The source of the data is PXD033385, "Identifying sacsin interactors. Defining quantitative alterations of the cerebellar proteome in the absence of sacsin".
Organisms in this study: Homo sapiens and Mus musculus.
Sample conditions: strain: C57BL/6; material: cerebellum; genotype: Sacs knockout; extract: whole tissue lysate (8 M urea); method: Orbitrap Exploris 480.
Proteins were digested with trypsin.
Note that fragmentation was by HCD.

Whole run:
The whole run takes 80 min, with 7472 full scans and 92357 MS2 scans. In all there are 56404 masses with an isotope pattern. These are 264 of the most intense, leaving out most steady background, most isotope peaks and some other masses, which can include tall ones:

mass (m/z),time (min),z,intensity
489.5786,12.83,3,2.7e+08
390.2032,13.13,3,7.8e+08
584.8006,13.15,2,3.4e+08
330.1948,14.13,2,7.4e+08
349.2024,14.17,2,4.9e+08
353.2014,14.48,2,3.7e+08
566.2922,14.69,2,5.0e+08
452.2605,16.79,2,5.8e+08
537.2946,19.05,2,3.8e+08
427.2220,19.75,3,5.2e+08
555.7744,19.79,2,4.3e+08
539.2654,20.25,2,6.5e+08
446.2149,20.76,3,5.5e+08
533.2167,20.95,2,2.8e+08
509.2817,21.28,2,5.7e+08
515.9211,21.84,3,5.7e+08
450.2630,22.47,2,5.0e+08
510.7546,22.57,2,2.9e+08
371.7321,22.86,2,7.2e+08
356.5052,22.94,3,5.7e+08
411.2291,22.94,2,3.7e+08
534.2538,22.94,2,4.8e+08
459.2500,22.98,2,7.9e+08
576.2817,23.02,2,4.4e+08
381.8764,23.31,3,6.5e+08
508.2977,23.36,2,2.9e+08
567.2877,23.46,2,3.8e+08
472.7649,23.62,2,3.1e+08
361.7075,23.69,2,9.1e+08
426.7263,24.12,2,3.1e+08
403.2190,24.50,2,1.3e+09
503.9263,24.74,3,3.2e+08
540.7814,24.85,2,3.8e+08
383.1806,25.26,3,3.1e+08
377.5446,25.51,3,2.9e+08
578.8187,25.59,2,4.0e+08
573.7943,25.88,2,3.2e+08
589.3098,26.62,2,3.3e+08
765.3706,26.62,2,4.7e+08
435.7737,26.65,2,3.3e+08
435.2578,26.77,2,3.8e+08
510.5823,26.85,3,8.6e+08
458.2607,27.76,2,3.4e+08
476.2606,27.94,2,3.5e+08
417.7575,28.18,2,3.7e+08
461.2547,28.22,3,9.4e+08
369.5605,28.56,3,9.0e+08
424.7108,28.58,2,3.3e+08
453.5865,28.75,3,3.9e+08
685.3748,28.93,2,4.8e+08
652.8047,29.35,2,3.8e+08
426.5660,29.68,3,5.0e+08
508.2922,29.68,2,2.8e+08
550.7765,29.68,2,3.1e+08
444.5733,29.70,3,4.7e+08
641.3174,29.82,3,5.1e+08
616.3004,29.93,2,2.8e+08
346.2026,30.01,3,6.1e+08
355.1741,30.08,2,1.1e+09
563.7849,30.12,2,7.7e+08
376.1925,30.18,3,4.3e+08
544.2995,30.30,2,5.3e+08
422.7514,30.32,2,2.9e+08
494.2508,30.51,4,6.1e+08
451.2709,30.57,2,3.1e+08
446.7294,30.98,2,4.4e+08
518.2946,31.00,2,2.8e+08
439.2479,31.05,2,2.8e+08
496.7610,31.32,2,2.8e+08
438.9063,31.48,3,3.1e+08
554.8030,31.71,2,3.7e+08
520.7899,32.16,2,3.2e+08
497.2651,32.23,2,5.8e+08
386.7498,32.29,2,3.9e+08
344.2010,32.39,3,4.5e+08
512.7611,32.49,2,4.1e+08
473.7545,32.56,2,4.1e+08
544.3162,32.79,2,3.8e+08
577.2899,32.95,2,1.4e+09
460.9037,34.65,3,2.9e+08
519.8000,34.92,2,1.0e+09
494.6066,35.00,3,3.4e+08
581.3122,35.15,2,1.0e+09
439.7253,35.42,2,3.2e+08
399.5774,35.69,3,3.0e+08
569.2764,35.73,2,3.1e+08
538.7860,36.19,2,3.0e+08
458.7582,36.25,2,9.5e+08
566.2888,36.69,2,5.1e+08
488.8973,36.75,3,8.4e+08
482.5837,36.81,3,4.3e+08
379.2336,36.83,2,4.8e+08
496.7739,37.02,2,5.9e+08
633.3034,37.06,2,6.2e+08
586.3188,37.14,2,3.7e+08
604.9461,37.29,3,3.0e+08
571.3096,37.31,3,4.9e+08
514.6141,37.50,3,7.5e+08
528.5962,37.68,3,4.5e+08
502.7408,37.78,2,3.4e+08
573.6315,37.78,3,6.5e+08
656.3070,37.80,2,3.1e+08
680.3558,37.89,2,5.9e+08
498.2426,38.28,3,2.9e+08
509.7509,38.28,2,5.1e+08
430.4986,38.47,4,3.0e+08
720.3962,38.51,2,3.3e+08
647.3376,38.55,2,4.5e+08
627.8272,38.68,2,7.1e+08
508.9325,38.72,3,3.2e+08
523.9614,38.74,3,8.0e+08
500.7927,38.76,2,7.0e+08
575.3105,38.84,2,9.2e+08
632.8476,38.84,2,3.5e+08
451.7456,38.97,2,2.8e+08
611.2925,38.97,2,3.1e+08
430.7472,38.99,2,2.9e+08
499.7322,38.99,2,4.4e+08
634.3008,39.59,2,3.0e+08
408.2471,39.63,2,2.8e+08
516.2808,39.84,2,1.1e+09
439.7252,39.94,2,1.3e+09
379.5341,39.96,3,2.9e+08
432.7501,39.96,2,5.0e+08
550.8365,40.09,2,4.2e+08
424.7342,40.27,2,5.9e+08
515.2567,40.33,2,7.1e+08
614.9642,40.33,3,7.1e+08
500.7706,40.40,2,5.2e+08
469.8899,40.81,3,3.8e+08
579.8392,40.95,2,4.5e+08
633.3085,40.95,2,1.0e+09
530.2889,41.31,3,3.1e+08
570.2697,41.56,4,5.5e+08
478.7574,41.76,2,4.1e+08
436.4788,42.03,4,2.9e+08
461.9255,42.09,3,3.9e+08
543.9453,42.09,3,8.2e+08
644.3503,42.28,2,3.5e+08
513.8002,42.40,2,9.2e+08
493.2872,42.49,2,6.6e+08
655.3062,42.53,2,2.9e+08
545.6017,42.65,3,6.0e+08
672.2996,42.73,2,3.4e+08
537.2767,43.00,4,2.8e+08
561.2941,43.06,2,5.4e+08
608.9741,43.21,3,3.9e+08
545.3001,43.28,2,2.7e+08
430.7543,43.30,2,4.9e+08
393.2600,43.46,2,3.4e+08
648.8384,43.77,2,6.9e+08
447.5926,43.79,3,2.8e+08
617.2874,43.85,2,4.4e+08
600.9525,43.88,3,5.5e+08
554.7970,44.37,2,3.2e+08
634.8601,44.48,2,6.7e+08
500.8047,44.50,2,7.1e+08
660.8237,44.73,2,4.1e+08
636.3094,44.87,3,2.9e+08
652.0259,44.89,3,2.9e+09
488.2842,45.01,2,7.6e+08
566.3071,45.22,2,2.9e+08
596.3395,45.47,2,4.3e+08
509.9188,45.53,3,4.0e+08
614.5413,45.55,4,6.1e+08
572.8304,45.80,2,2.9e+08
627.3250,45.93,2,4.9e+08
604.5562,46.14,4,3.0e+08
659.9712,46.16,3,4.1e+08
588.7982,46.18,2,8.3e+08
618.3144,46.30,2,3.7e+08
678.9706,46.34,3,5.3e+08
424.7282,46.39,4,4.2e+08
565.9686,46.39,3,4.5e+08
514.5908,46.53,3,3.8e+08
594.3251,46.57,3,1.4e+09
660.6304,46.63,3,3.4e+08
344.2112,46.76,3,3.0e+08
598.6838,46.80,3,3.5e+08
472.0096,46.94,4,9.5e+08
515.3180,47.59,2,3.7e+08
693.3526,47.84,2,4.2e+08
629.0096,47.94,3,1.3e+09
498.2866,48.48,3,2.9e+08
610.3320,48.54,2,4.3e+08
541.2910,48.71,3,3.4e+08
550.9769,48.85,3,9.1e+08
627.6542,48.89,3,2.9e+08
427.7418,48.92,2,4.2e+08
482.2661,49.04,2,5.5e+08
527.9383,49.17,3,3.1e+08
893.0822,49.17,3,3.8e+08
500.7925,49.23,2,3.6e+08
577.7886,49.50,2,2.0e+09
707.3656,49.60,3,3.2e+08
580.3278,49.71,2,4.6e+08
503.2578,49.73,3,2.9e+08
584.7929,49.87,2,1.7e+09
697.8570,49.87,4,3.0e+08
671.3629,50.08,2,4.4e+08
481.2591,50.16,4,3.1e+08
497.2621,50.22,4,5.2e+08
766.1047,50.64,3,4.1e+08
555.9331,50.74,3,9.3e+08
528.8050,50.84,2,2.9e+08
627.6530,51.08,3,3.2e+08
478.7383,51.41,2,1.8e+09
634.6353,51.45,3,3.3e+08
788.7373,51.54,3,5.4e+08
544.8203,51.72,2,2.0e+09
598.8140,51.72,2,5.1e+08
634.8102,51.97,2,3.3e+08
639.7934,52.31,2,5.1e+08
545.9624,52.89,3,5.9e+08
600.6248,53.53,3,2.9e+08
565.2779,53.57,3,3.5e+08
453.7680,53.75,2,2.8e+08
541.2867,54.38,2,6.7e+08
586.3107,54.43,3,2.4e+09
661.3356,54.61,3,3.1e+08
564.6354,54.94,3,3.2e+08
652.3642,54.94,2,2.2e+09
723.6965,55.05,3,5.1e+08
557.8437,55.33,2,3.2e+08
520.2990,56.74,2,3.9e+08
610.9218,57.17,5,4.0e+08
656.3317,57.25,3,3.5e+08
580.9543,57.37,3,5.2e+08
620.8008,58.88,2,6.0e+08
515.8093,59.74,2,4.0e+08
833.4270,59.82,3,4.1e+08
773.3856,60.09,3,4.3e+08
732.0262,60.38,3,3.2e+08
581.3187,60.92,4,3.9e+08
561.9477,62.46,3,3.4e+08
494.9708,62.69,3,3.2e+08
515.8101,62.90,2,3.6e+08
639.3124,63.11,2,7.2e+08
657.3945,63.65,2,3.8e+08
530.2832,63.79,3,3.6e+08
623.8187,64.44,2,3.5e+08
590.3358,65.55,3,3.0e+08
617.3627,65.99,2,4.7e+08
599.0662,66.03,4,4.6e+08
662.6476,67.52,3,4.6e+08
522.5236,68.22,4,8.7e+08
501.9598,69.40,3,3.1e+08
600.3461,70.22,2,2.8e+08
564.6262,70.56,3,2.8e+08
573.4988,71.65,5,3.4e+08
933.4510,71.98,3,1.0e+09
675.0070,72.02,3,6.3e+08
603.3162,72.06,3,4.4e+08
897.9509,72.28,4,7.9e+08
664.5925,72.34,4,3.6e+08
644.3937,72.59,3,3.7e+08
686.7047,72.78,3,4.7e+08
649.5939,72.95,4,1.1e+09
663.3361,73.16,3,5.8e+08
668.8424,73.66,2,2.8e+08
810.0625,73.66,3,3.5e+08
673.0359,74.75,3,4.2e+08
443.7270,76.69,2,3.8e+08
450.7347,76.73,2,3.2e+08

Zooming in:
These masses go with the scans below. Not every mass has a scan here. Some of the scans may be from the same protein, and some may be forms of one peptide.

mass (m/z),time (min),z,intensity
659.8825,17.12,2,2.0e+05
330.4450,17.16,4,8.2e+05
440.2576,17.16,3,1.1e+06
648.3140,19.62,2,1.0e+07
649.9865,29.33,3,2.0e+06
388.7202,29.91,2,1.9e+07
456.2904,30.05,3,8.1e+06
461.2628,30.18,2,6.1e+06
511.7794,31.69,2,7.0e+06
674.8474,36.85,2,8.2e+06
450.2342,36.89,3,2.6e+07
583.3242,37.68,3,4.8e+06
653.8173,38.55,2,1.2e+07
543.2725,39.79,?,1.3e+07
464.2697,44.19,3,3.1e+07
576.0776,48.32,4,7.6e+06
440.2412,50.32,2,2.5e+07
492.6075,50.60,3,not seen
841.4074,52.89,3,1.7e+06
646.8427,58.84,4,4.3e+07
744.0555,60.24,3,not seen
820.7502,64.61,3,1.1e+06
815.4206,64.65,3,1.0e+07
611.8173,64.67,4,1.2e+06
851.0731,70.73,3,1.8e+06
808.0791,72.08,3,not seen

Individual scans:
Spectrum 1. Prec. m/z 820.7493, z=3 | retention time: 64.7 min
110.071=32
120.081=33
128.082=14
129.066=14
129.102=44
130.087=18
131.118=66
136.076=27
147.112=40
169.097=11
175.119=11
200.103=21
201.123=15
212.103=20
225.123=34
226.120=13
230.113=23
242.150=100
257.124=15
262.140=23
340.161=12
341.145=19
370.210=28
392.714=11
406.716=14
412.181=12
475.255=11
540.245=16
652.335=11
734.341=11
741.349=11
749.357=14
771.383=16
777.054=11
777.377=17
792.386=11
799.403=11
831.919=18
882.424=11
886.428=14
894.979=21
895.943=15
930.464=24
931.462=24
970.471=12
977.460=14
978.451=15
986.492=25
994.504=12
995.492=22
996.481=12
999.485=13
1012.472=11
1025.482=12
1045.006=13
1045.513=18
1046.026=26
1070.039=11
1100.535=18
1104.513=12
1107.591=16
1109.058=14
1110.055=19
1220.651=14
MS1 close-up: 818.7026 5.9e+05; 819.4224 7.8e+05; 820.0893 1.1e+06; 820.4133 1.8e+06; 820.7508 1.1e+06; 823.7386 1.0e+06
Putative IDs:
* LQQTQAQVDEVVDIM(diox)RVNVDK (prob. 0.85)
Assigned peaks:
y1 147.112
y2 262.140
y4 475.255
y10 1220.651
y14++ 831.919
y15++ 895.943
y16++ 931.462
y17++ 995.492
y18++ 1046.026
y19++ 1110.055
b2 242.150
b3 370.210
y1-H2O 129.102
y1-NH3 130.087
y17-H2O++ 986.492
b2-NH3 225.123
b6-H2O 652.335
b9-H2O 994.504

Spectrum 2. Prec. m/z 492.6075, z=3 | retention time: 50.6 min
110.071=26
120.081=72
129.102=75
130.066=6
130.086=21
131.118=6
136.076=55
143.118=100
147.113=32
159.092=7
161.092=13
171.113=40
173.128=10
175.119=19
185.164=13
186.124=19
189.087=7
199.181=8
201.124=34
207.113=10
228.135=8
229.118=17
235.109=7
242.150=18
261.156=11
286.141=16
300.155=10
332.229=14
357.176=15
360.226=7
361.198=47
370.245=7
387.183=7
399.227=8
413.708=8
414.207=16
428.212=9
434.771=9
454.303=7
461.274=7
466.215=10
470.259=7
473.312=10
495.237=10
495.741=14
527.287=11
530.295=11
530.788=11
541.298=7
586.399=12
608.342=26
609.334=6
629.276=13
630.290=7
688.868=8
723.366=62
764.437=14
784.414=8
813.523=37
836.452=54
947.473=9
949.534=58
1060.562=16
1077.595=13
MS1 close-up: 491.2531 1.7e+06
Putative IDs:
* VADLQLIDFEGKK (prob. 0.99)
Assigned peaks:
y1 147.113
y3 332.229
y4 461.274
y5 608.342
y6 723.366
y7 836.452
y8 949.534
y9 1077.595
y12++ 688.868
b2 171.113
b3 286.141
b4 399.227
b5 527.287
y1-H2O 129.102
y1-NH3 130.086
y9-NH3 1060.562
y9-H2O++ 530.295
y9-NH3++ 530.788
a2 143.118
internal GK 186.124
internal DL-CO 201.124
internal DL 229.118
internal LQ 242.150
internal ADL 300.155
internal DLQ 357.176
internal ADLQ 428.212
internal DLQL 470.259
immonium F 120.081

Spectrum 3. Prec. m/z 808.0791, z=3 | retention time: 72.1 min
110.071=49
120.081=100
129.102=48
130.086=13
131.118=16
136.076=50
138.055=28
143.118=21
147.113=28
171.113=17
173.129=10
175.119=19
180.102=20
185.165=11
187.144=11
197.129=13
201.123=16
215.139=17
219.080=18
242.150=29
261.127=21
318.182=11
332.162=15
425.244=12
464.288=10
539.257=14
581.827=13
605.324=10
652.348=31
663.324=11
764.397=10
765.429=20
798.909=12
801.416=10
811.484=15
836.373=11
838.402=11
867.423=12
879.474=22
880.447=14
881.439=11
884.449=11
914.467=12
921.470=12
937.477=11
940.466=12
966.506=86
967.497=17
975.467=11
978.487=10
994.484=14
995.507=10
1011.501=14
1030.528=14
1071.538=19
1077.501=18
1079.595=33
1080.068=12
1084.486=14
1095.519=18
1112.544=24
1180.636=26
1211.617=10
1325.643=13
Putative IDs:
* LQPHEFQGGTFTISNLGMFGIK (prob. 0.99)
Assigned peaks:
y1 147.113
y4 464.288
y6 652.348
y7 765.429
y8 879.474
y9 966.506
y10 1079.595
y11 1180.636
b2 242.150
b9 994.484
b10 1095.519
b17++ 914.467
y1-H2O 129.102
y1-NH3 130.086
y11-H2O++ 581.827
b10-H2O 1077.501
b10-H2O++ 539.257
b12-H2O 1325.643
b12-H2O++ 663.324
precursor++ 1211.617
internal LG-CO 143.118
internal LG 171.113
internal IS-CO 173.129
internal TI-CO 187.144
internal TI-H2O 197.129
internal IS 201.123
internal TI 215.139
internal FGI 318.182
immonium H 110.071
immonium F 120.081

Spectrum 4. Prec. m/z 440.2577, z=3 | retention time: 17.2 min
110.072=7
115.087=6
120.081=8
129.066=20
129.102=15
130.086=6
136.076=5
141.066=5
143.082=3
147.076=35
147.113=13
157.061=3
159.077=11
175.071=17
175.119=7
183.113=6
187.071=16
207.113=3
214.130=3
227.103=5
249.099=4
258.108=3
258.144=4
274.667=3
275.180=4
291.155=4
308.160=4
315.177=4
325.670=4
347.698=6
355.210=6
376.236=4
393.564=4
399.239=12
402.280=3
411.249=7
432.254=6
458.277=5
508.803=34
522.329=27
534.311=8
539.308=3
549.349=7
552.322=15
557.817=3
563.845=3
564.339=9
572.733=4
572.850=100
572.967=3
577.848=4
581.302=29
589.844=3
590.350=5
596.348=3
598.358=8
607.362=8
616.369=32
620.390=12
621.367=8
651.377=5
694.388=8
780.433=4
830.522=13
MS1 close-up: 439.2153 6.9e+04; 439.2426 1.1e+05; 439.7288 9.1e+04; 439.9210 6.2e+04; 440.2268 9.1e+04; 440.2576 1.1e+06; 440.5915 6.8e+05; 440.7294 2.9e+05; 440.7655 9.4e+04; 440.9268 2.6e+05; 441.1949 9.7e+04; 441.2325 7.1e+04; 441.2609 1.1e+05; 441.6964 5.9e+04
Putative IDs:
* SSTGRPIAFVRK (prob. 0.99)
Assigned peaks:
y1 147.113
y3 402.280
y4 549.349
y4++ 275.180
y5 620.390
y7 830.522
y9++ 522.329
y10++ 572.850
y11++ 616.369
y11+++ 411.249
b2 175.071
y1-H2O 129.102
y1-NH3 130.086
y10-H2O++ 563.845
y10-NH3++ 564.339
y11-H2O++ 607.362
b2-H2O 157.061
b3-H2O 258.108
a2 147.076
internal TG-H2O 141.066
internal TG 159.077
internal GR 214.130
internal TGR 315.177
immonium F 120.081

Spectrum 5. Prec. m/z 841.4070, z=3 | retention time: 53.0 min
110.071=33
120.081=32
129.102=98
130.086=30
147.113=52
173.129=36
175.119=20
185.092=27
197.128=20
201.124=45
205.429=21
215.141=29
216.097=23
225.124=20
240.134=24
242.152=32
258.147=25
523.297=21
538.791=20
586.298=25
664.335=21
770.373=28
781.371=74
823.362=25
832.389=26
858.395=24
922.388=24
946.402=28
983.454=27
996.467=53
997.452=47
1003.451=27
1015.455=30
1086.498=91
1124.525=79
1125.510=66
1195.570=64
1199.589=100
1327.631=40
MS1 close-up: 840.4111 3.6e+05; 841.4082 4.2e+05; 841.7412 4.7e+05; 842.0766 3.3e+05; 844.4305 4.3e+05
Putative IDs:
* LSELDDRADALQAGASQFETS(fo)AAK (prob. 0.25)
* LSELDDRADALQAGASQFET(fo)SAAK (prob. 0.10)
Assigned peaks for the leading candidate:
y1 147.113
y7 781.371
y9 996.467
y11 1124.525
y12 1195.570
b2 201.124
b9 1015.455
b10 1086.498
b11 1199.589
b12 1327.631
b12++ 664.335
y1-H2O 129.102
y1-NH3 130.086
b9-H2O 997.452
a2 173.129
internal SQ 216.097
internal LQ 242.152
immonium F 120.081

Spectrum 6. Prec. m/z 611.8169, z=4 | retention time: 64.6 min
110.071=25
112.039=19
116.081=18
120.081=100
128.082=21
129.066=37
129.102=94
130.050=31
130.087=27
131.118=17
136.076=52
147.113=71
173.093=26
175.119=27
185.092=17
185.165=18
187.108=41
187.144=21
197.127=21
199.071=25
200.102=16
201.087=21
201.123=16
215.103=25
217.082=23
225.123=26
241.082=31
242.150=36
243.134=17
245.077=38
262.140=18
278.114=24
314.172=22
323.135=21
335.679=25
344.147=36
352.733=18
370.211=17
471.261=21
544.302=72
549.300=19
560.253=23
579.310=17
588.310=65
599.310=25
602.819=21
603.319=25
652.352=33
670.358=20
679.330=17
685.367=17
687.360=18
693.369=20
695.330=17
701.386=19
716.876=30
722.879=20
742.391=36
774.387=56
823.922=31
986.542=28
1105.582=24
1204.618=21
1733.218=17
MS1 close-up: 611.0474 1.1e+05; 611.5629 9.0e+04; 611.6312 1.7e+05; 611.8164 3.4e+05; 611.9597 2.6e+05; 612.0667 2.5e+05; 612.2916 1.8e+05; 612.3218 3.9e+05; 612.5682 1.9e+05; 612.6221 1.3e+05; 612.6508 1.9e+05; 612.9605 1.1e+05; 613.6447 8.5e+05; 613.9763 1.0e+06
Against scan 1, the neutral mass is about 15.99 Da lighter. Shared peaks include that scan's b2, b3, y1 and y2. Shifted by that mass, divided by the ion's charge: that scan's y14++ to 823.922.
Putative IDs:
* LQQTQAQVDEVVDIM(ox)RVNVDK (prob. 0.99)
Assigned peaks:
y1 147.113
y2 262.140
y9 1105.582
y10 1204.618
y10++ 602.819
y11++ 652.352
y12++ 716.876
y13++ 774.387
y14++ 823.922
b2 242.150
b3 370.211
b4 471.261
b5 599.310
b6 670.358
y1-H2O 129.102
y1-NH3 130.087
y13-CH4SO++ 742.391
b2-NH3 225.123
internal VVD 314.172
internal VDE 344.147
y10++ isotope 603.319

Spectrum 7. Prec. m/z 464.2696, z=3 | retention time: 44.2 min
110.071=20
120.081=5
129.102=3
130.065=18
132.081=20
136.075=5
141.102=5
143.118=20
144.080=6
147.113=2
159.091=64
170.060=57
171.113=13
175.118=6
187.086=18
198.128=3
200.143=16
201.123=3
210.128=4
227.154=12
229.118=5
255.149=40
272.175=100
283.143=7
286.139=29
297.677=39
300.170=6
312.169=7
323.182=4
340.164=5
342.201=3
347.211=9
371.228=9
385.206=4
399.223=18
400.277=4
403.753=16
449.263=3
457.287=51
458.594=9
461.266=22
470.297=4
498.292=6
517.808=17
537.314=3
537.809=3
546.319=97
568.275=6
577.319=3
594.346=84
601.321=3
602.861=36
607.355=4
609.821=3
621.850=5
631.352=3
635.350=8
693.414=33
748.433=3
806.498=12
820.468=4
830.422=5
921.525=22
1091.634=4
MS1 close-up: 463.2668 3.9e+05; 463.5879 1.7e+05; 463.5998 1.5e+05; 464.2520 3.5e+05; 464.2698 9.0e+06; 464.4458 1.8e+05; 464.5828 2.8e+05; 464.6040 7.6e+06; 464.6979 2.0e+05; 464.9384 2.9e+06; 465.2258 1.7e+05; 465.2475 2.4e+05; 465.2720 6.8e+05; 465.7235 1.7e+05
Putative IDs:
* WIGLDLVHGKPR (prob. 0.99)
Assigned peaks:
y1 175.118
y2 272.175
y4 457.287
y5 594.346
y5++ 297.677
y6 693.414
y6++ 347.211
y7 806.498
y7++ 403.753
y8 921.525
y8++ 461.266
y9++ 517.808
y10 1091.634
y10++ 546.319
y11++ 602.861
b2 300.170
y5-NH3 577.319
y10-H2O++ 537.314
y10-NH3++ 537.809
precursor-NH3+++ 458.594
internal IG-CO 143.118
internal IG 171.113
internal LD-CO 201.123
internal LD 229.118
internal GLD 286.139
internal HGK 323.182
internal LDL 342.201
internal IGLD 399.223
immonium H 110.071
immonium W 159.091

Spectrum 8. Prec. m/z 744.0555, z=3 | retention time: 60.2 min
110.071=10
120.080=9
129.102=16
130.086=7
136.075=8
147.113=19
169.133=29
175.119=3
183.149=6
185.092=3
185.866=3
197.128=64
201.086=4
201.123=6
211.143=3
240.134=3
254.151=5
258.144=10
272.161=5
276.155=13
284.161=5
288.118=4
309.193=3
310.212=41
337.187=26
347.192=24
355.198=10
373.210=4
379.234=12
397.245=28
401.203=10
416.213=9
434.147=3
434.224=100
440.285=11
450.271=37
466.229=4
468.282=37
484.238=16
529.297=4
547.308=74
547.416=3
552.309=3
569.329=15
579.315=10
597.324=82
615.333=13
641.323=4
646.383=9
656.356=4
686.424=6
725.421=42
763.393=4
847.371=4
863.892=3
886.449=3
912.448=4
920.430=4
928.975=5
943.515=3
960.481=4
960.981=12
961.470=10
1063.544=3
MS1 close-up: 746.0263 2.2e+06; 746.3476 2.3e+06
Putative IDs:
* VPLPSLSPTM(ox)QAGTIARW(diox)EK (prob. 0.35)
Assigned peaks:
y1 147.113
y2 276.155
y9 1063.544
y16++ 912.448
y17++ 960.981
b2 197.128
b3 310.212
y1-H2O 129.102
y1-NH3 130.086
y2-H2O 258.144
y17-CH4SO++ 928.975
a2 169.133
internal GTI-H2O 254.151
internal GTI 272.161

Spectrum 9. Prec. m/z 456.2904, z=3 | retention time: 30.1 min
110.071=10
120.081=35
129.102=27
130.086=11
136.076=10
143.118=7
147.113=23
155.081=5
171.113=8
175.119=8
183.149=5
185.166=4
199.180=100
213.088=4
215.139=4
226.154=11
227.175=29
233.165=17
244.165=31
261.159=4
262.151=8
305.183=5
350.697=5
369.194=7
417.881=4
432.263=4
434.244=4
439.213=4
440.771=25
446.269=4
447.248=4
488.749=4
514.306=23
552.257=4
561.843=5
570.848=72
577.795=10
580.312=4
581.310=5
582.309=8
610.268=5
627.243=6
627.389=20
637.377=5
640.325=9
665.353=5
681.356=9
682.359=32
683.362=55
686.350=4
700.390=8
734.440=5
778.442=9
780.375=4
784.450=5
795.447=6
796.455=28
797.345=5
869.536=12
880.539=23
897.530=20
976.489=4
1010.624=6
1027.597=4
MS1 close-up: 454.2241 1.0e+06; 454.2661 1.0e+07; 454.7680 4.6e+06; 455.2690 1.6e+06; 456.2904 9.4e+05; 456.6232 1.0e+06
Putative IDs:
* LILFPRKPSAPK (prob. 0.98)
Assigned peaks:
y1 147.113
y2 244.165
y8 880.539
y8++ 440.771
y9 1027.597
y9++ 514.306
y10++ 570.848
b2 227.175
y1-H2O 129.102
y1-NH3 130.086
y2-H2O 226.154
y8-NH3++ 432.263
y10-H2O++ 561.843
a2 199.180
internal LF-CO 233.165
internal LF 261.159
internal PRKPSA 637.377
immonium F 120.081

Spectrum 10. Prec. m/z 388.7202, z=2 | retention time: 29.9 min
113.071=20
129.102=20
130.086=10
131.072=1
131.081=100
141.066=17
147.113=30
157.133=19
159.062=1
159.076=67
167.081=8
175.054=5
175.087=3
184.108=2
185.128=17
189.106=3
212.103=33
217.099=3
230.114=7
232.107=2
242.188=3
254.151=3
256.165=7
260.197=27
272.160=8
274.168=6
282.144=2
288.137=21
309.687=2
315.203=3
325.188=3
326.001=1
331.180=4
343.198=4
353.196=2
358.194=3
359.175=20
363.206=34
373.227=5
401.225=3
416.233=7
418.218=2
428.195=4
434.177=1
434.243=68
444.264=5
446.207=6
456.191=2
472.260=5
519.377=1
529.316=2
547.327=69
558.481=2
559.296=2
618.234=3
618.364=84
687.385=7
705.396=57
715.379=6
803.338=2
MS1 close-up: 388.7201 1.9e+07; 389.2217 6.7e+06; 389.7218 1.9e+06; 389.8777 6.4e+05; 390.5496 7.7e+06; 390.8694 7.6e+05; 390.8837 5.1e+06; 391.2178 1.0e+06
Putative IDs:
* ASALACLK (prob. 0.99)
Assigned peaks:
y1 147.113
y2 260.197
y3 363.206
y4 434.243
y5 547.327
y5++ 274.168
y6 618.364
y6++ 309.687
y7 705.396
b2 159.076
b3 230.114
b4 343.198
y1-H2O 129.102
y1-NH3 130.086
y2-H2O 242.188
y4-H2O 416.233
y7-H2O 687.385
b2-H2O 141.066
b3-H2O 212.103
b4-H2O 325.188
a2 131.081
a4 315.203
internal AL-CO 157.133
internal AC 175.054
internal AL 185.128
internal CL-CO 189.106
internal CL 217.099
internal SAL-H2O 254.151
internal ALA 256.165
internal SAL 272.160
internal LAC 288.137
internal ALAC 359.175

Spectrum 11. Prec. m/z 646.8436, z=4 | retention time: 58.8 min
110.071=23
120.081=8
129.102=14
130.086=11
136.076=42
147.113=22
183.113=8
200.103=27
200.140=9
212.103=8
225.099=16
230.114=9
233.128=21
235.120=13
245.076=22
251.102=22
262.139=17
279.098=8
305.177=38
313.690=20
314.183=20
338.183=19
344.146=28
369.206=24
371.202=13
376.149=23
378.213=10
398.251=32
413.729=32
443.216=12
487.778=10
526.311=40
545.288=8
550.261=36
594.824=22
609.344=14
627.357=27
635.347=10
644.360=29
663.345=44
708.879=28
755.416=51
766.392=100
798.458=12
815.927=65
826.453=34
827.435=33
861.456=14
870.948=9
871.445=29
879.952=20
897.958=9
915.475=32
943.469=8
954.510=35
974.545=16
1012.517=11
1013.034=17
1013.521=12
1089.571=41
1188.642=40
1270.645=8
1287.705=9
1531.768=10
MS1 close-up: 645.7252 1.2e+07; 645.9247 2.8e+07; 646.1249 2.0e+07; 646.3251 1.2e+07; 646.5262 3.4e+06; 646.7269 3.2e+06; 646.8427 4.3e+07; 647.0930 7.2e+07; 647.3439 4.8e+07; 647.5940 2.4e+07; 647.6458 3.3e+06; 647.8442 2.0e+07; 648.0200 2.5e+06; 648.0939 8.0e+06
Putative IDs:
* RLQQTQAQVDEVVDIMRVNVDK (prob. 0.99)
Assigned peaks:
y1 147.113
y2 262.139
y7 861.456
y8 974.545
y8++ 487.778
y9 1089.571
y9++ 545.288
y10 1188.642
y10++ 594.824
y11 1287.705
y11++ 644.360
y12++ 708.879
y13 1531.768
y13++ 766.392
y14++ 815.927
y15++ 879.952
y16++ 915.475
b3 398.251
b4 526.311
b5 627.357
b5++ 314.183
b6 755.416
b6++ 378.213
b7 826.453
b7++ 413.729
b8 954.510
y1-H2O 129.102
y1-NH3 130.086
y11-H2O++ 635.347
y15-H2O++ 870.948
y15-NH3++ 871.445
b5-H2O 609.344
b5-H2O++ 305.177
b6-H2O++ 369.206
a7 798.458
internal QA 200.103
internal QT-H2O 212.103
internal QT 230.114
internal DE 245.076
internal VDE 344.146
internal VDEV 443.216

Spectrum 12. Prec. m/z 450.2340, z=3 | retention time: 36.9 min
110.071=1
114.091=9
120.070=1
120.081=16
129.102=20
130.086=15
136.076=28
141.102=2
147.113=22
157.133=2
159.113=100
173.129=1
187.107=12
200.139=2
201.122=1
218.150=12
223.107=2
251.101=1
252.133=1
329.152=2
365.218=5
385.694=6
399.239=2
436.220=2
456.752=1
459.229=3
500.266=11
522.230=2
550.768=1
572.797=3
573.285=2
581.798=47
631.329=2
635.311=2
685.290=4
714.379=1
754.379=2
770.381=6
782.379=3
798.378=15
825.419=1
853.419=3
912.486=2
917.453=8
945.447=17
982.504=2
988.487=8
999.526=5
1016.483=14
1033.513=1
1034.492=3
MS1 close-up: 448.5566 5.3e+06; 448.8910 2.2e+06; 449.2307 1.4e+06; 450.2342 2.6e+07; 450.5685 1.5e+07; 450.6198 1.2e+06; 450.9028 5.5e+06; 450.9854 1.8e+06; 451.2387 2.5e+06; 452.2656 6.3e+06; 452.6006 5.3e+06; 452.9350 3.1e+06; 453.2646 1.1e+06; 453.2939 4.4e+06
Putative IDs:
* SVYSDRYIFAK (prob. 0.99)
Assigned peaks:
y1 147.113
y2 218.150
y3 365.218
y6++ 399.239
y7 912.486
y7++ 456.752
y8 999.526
y8++ 500.266
y9++ 581.798
y10++ 631.329
b2 187.107
y1-H2O 129.102
y1-NH3 130.086
y2-H2O 200.139
y2-NH3 201.122
y8-NH3 982.504
y9-H2O++ 572.797
y9-NH3++ 573.285
a2 159.113
internal YS-CO 223.107
internal YS 251.101
internal YSDR 522.230
immonium F 120.081
immonium Y 136.076

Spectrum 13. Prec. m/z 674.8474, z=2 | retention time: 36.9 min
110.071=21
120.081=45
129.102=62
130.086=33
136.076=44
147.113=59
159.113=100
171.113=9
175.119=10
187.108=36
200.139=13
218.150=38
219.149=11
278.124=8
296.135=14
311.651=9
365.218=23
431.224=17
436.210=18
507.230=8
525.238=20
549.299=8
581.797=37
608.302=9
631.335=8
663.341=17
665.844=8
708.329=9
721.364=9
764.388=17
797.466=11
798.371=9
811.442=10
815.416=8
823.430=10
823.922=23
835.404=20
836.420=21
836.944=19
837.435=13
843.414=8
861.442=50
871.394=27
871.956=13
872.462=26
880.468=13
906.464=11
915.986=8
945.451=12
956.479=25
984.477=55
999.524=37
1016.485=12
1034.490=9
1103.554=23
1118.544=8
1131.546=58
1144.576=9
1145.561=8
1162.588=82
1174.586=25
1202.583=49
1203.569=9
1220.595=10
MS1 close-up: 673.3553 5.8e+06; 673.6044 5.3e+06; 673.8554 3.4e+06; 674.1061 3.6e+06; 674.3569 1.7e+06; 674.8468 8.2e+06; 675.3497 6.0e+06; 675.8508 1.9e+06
Same neutral mass as scan 12, at another charge and at about the same time. Shared peaks include that scan's b2, y1, y2, y3, y8, y9++ and y10++.
Putative IDs:
* SVYSDRYIFAK (prob. 0.99)
Assigned peaks:
y1 147.113
y2 218.150
y3 365.218
y6 797.466
y8 999.524
y9 1162.588
y9++ 581.797
y10++ 631.335
b2 187.108
b6 708.329
b7 871.394
b8 984.477
b9 1131.546
b10 1202.583
y1-H2O 129.102
y1-NH3 130.086
y2-H2O 200.139
y9-H2O 1144.576
y9-NH3 1145.561
a2 159.113
a8 956.479
a9 1103.554
a10 1174.586
precursor-H2O++ 665.844
immonium F 120.081
immonium Y 136.076

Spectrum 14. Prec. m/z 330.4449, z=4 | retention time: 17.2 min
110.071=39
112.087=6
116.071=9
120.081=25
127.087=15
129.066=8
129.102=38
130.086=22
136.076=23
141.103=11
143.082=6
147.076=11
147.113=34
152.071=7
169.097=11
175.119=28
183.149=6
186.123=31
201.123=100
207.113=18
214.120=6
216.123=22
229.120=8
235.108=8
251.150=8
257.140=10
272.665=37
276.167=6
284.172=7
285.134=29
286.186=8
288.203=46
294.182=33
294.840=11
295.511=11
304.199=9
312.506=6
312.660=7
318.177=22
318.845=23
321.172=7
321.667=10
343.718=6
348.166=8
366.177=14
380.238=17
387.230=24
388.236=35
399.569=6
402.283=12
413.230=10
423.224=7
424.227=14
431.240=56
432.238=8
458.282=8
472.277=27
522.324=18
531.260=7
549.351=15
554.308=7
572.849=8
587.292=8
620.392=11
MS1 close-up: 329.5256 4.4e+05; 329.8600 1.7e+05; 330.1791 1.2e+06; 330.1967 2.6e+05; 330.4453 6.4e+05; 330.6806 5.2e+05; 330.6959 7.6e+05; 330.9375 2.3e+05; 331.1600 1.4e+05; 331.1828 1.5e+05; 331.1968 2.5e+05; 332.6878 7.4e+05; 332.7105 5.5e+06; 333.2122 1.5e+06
Same neutral mass as scan 4, in a different charge state and at about the same time. Shared peaks include scan 4's y1, y3, y4, y5, y9++ and y10++.
Putative IDs:
* SSTGRPIAFVRK (prob. 0.99)
Assigned peaks:
y1 147.113
y3 402.283
y4 549.351
y5 620.392
y9++ 522.324
y10++ 572.849
y1-H2O 129.102
y1-NH3 130.086
y2-NH3 286.186
b6-NH3++ 285.134
a2 147.076
immonium R-NH3 112.087
immonium F 120.081

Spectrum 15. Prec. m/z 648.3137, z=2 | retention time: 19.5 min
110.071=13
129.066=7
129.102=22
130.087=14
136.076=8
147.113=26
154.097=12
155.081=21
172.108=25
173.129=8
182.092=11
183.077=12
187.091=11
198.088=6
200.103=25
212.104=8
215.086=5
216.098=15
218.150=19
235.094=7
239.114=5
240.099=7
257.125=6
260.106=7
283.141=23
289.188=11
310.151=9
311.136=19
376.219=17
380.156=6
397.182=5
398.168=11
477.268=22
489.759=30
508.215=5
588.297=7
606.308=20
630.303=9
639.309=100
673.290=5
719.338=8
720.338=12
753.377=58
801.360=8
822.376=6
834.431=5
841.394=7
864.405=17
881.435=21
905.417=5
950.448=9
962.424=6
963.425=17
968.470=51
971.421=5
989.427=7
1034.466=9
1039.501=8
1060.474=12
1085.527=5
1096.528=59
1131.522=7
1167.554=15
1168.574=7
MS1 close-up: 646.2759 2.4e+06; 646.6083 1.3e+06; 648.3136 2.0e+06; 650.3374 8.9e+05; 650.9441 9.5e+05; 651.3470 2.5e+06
Putative IDs:
* QAGASQFETSAAK (prob. 0.99)
Assigned peaks:
y1 147.113
y2 218.150
y3 289.188
y4 376.219
y5 477.268
y6 606.308
y7 753.377
y8 881.435
y9 968.470
y10 1039.501
y11 1096.528
y12 1167.554
b2 200.103
b3 257.125
y1-H2O 129.102
y1-NH3 130.087
y6-H2O 588.297
y8-NH3 864.405
y9-H2O 950.448
b2-H2O 182.092
b2-NH3 183.077
b3-H2O 239.114
b3-NH3 240.099
b4-H2O 310.151
b4-NH3 311.136
b5-H2O 397.182
b5-NH3 398.168
b7-NH3 673.290
b8-H2O 801.360
b10-H2O 989.427
b11-H2O 1060.474
a2 172.108
precursor-H2O++ 639.309
internal AG 129.066
internal SQ-H2O 198.088
internal SQ 216.098

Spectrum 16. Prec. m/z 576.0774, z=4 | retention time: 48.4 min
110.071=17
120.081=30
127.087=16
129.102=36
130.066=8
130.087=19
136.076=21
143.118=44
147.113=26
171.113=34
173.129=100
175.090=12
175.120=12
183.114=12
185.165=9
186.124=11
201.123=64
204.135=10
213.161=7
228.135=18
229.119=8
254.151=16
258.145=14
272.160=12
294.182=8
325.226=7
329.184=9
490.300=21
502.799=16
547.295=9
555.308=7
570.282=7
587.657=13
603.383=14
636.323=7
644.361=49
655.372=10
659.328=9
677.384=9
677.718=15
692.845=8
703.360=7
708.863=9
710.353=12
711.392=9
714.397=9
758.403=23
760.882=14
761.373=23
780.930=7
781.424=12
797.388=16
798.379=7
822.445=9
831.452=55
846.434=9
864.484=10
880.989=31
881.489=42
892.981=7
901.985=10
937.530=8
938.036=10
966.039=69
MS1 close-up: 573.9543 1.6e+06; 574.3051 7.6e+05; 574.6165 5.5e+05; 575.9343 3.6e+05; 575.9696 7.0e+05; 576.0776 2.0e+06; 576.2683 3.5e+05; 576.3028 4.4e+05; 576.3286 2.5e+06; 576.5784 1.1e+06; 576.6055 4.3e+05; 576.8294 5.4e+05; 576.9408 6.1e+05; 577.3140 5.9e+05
Putative IDs:
* VATVGLVTSTRPDGERVLFVGK (prob. 0.99)
Assigned peaks:
y1 147.113
y2 204.135
y9++ 502.799
y14++ 780.930
y15++ 831.452
y16++ 880.989
y16+++ 587.657
y17++ 937.530
y18++ 966.039
y18+++ 644.361
y19+++ 677.384
b2 171.113
b3 272.160
b16+++ 547.295
y1-H2O 129.102
y1-NH3 130.087
y2-H2O 186.124
y15-H2O++ 822.445
b3-H2O 254.151
a2 143.118
internal TVG 258.145
internal ATVG 329.184
immonium F 120.081
y19+++ isotope 677.718
y16++ isotope 881.489
y17++ isotope 938.036

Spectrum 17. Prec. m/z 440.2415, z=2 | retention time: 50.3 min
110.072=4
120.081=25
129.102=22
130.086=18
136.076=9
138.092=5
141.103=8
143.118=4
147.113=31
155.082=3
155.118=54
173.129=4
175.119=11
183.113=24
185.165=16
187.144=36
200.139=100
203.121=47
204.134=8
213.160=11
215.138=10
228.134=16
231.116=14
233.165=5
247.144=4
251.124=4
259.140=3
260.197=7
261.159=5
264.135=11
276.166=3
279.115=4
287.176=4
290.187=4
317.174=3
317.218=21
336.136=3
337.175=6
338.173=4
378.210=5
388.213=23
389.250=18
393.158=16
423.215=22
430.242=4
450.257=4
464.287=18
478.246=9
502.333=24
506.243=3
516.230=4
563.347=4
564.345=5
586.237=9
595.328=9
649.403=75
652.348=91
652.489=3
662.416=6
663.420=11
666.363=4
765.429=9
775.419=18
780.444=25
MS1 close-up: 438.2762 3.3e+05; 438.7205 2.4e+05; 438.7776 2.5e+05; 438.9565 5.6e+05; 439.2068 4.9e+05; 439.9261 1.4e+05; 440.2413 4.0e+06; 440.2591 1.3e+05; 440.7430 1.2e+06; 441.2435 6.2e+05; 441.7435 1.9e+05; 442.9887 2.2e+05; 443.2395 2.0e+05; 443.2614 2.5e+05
Relative to scan 3, this peptide measures about 1542.75 Da lighter. Recurring here: that scan's y1, y4, y6 and y7.
Putative IDs:
* NLGMFGIK (prob. 0.99)
Assigned peaks:
y1 147.113
y2 260.197
y3 317.218
y4 464.287
y5 595.328
y6 652.348
y7 765.429
b2 228.134
y1-H2O 129.102
y1-NH3 130.086
a2 200.139
internal GMF 336.136
internal GMFG 393.158
immonium F 120.081

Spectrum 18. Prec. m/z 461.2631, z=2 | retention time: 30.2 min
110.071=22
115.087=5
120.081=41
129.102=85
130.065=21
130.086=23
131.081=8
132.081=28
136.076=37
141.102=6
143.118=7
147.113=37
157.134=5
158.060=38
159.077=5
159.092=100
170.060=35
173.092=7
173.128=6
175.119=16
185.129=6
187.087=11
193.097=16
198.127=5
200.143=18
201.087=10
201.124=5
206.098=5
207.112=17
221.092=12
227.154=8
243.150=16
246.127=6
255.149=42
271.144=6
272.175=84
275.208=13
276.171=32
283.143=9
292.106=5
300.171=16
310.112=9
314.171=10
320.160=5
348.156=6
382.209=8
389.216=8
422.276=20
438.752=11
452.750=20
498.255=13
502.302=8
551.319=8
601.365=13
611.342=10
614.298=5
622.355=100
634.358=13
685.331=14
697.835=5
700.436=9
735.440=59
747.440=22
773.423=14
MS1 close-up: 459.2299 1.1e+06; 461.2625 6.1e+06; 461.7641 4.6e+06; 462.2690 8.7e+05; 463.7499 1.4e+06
Putative IDs:
* WLAEFKK (prob. 0.99)
Assigned peaks:
y1 147.113
y2 275.208
y3 422.276
y4 551.319
y5 622.355
y6 735.440
b2 300.171
y1-H2O 129.102
y1-NH3 130.086
a2 272.175
precursor-NH3++ 452.750
internal LA-CO 157.134
internal AE-CO 173.092
internal LA 185.129
internal AE 201.087
internal FK 276.171
internal LAE 314.171
internal AEF 348.156
immonium F 120.081
immonium W 159.092

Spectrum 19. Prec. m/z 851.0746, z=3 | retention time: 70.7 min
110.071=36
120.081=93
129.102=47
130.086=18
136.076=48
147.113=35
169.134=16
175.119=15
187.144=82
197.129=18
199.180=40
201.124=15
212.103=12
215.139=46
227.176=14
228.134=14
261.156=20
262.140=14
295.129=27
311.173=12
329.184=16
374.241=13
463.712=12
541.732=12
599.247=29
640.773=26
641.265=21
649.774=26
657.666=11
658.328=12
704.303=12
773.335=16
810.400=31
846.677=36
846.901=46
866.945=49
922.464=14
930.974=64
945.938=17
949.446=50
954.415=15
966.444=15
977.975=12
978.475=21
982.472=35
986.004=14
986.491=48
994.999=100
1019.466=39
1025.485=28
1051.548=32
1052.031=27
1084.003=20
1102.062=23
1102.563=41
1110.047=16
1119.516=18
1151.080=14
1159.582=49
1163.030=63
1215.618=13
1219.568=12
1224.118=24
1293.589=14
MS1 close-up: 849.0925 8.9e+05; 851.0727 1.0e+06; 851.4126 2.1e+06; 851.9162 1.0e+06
Putative IDs:
* LLSAEFLEQHYDRFFSEYEK (prob. 0.90)
Assigned peaks:
y1 147.113
y7 949.446
y14++ 945.938
y15++ 1019.466
y16++ 1084.003
y17++ 1119.516
y18++ 1163.030
y19++ 1219.568
b2 227.176
y1-H2O 129.102
y1-NH3 130.086
a2 199.180
immonium H 110.071
immonium F 120.081
immonium Y 136.076

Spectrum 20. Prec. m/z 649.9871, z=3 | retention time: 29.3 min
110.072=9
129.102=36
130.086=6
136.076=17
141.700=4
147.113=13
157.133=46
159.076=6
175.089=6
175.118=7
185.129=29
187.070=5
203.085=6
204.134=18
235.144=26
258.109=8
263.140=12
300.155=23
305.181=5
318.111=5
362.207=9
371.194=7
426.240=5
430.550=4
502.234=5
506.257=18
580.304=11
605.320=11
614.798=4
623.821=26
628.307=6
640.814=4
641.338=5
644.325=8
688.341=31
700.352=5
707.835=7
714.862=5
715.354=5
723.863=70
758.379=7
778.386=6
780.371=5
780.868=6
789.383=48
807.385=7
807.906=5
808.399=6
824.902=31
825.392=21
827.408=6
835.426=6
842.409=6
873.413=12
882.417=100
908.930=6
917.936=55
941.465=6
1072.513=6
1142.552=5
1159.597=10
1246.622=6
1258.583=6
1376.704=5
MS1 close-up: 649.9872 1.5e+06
Putative IDs:
* LADAMAESPSRDVVGSGTGK (prob. 0.99)
Assigned peaks:
y1 147.113
y2 204.134
y3 305.181
y4 362.207
y6 506.257
y7 605.320
y12 1159.597
y12++ 580.304
y13 1246.622
y13++ 623.821
y14++ 688.341
y15++ 723.863
y16++ 789.383
y17++ 824.902
y18++ 882.417
y19++ 917.936
b2 185.129
b3 300.155
b4 371.194
b5 502.234
y1-H2O 129.102
y1-NH3 130.086
y15-H2O++ 714.862
y15-NH3++ 715.354
y16-H2O++ 780.371
y16-NH3++ 780.868
y18-H2O++ 873.413
y19-H2O++ 908.930
a2 157.133
internal GT 159.076
internal AM-CO 175.089
internal AD 187.070
internal AM 203.085
internal ADA 258.109
internal DAM 318.111

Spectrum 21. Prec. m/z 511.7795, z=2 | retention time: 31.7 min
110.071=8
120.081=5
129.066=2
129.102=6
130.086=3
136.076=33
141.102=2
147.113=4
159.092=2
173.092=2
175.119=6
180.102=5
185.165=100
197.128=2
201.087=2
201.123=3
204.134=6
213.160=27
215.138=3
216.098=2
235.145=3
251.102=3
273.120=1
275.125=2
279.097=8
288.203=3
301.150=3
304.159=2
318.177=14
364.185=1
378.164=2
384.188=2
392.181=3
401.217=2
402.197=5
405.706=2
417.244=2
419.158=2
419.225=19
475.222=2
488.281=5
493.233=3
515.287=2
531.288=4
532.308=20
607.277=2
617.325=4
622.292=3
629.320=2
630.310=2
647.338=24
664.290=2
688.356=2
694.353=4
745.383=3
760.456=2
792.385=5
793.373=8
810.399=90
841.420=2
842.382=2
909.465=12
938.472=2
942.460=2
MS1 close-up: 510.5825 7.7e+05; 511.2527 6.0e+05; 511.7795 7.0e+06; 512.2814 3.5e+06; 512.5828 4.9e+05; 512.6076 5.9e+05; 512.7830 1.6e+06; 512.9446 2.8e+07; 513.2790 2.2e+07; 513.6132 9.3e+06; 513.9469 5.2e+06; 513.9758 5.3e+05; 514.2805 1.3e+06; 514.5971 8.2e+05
Putative IDs:
* LVYDITNGK (prob. 0.99)
Assigned peaks:
y1 147.113
y2 204.134
y3 318.177
y4 419.225
y5 532.308
y6 647.338
y7 810.399
y7++ 405.706
y8 909.465
b2 213.160
y1-H2O 129.102
y1-NH3 130.086
y3-NH3 301.150
y4-H2O 401.217
y4-NH3 402.197
y5-NH3 515.287
y6-H2O 629.320
y6-NH3 630.310
y7-H2O 792.385
y7-NH3 793.373
a2 185.165
internal IT-H2O 197.128
internal IT 215.138
internal TN 216.098
internal YD-CO 251.102
internal TNG 273.120
internal YD 279.097
internal VYD 378.164
internal YDI 392.181
internal YDIT 493.233
immonium Y 136.076

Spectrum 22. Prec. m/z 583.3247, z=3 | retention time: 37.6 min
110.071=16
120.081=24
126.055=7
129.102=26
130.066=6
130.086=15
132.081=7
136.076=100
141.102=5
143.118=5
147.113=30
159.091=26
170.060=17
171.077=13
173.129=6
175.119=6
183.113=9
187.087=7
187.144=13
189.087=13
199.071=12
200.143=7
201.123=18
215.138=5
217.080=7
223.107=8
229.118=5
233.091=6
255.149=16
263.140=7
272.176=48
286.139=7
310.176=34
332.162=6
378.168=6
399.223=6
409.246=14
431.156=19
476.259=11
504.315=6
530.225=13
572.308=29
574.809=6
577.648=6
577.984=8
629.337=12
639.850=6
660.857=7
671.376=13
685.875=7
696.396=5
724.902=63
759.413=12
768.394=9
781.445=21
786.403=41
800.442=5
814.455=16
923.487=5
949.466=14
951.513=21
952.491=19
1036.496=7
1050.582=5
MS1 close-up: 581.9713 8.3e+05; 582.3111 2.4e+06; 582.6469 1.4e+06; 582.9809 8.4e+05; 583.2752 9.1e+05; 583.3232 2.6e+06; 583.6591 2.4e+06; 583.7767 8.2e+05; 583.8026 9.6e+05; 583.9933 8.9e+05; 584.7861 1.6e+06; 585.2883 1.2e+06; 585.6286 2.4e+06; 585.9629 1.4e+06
Relative to scan 7, this peptide measures about 357.17 Da heavier. Shifted by that mass, divided by the ion's charge: that scan's y2 to 629.337 (y5 here), y4 to 814.455 (y7 here), y5 to 951.513 (y8 here), y5++ to 476.259 (y8++ here), y6 to 1050.582 (y9 here).
Putative IDs:
* WIGLDLVHGKPRDNK (prob. 0.99)
Assigned peaks:
y1 147.113
y5 629.337
y7 814.455
y8 951.513
y8++ 476.259
y9 1050.582
y11++ 639.850
y12++ 696.396
y13++ 724.902
y14++ 781.445
y1-H2O 129.102
y1-NH3 130.086
a2 272.176
precursor-NH3+++ 577.648
internal GLD 286.139
internal IGLD 399.223
immonium H 110.071
immonium W 159.091
precursor-NH3+++ isotope 577.984

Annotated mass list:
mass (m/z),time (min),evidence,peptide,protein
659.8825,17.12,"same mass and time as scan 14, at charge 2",SSTGRPIAFVRK,Slirp
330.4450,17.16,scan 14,SSTGRPIAFVRK,Slirp
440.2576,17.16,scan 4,SSTGRPIAFVRK,Slirp
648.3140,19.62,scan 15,QAGASQFETSAAK,Vamp2 (or a close relative)
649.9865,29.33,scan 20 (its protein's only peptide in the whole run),LADAMAESPSRDVVGSGTGK,Bcas3 (rests on one peptide)
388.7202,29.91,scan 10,ASALACLK,Dlat
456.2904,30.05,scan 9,LILFPRKPSAPK,Rpl13
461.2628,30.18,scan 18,WLAEFKK,Dlat
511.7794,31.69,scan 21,LVYDITNGK,Rab10
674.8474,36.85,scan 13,SVYSDRYIFAK,Dguok
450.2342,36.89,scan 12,SVYSDRYIFAK,Dguok
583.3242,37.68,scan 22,WIGLDLVHGKPRDNK,Tcp1
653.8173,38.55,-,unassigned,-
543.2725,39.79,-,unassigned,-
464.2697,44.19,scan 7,WIGLDLVHGKPR,Tcp1
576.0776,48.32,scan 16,VATVGLVTSTRPDGERVLFVGK,Plxnb2
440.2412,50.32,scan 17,NLGMFGIK,Dlat
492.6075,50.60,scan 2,VADLQLIDFEGKK,Cab39
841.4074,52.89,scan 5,LSELDDRADALQAGASQFETS(fo)AAK (only a guess),"Vamp2 (or a close relative), if the peptide is right"
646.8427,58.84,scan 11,RLQQTQAQVDEVVDIMRVNVDK,Vamp2
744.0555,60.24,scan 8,VPLPSLSPTM(ox)QAGTIARW(diox)EK (only a guess),"Dlat, if the peptide is right"
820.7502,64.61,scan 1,LQQTQAQVDEVVDIM(diox)RVNVDK,Vamp2
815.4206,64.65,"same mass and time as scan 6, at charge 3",LQQTQAQVDEVVDIM(ox)RVNVDK,Vamp2
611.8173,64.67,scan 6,LQQTQAQVDEVVDIM(ox)RVNVDK,Vamp2
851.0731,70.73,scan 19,LLSAEFLEQHYDRFFSEYEK,Cab39
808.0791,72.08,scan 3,LQPHEFQGGTFTISNLGMFGIK,Dlat

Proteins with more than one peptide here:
- Scans 1, 6, 11 and 15: 3 peptides of Vesicle-associated membrane protein 2 (Vamp2, P63044). These scans cover residues 31-52 and 71-83 of its 116 residues. 1 of the peptides could also come from a close relative. Scan 5 may belong here too.
- Scans 2 and 19: 2 peptides of Calcium-binding protein 39 (Cab39, Q06138). These scans cover residues 84-96 and 197-216 of its 341 residues.
- Scans 3, 10, 17 and 18: 4 peptides of Dihydrolipoyllysine-residue acetyltransferase component of pyruvate dehydrogenase complex, mitochondrial (Dlat, Q8BMF4). These scans cover residues 478-485, 548-569 and 626-632 of its 642 residues. Scan 8 may belong here too.
- Scans 7 and 22: 2 peptides of T-complex protein 1 subunit alpha (Tcp1, P11983). These scans cover residues 485-499 of its 556 residues.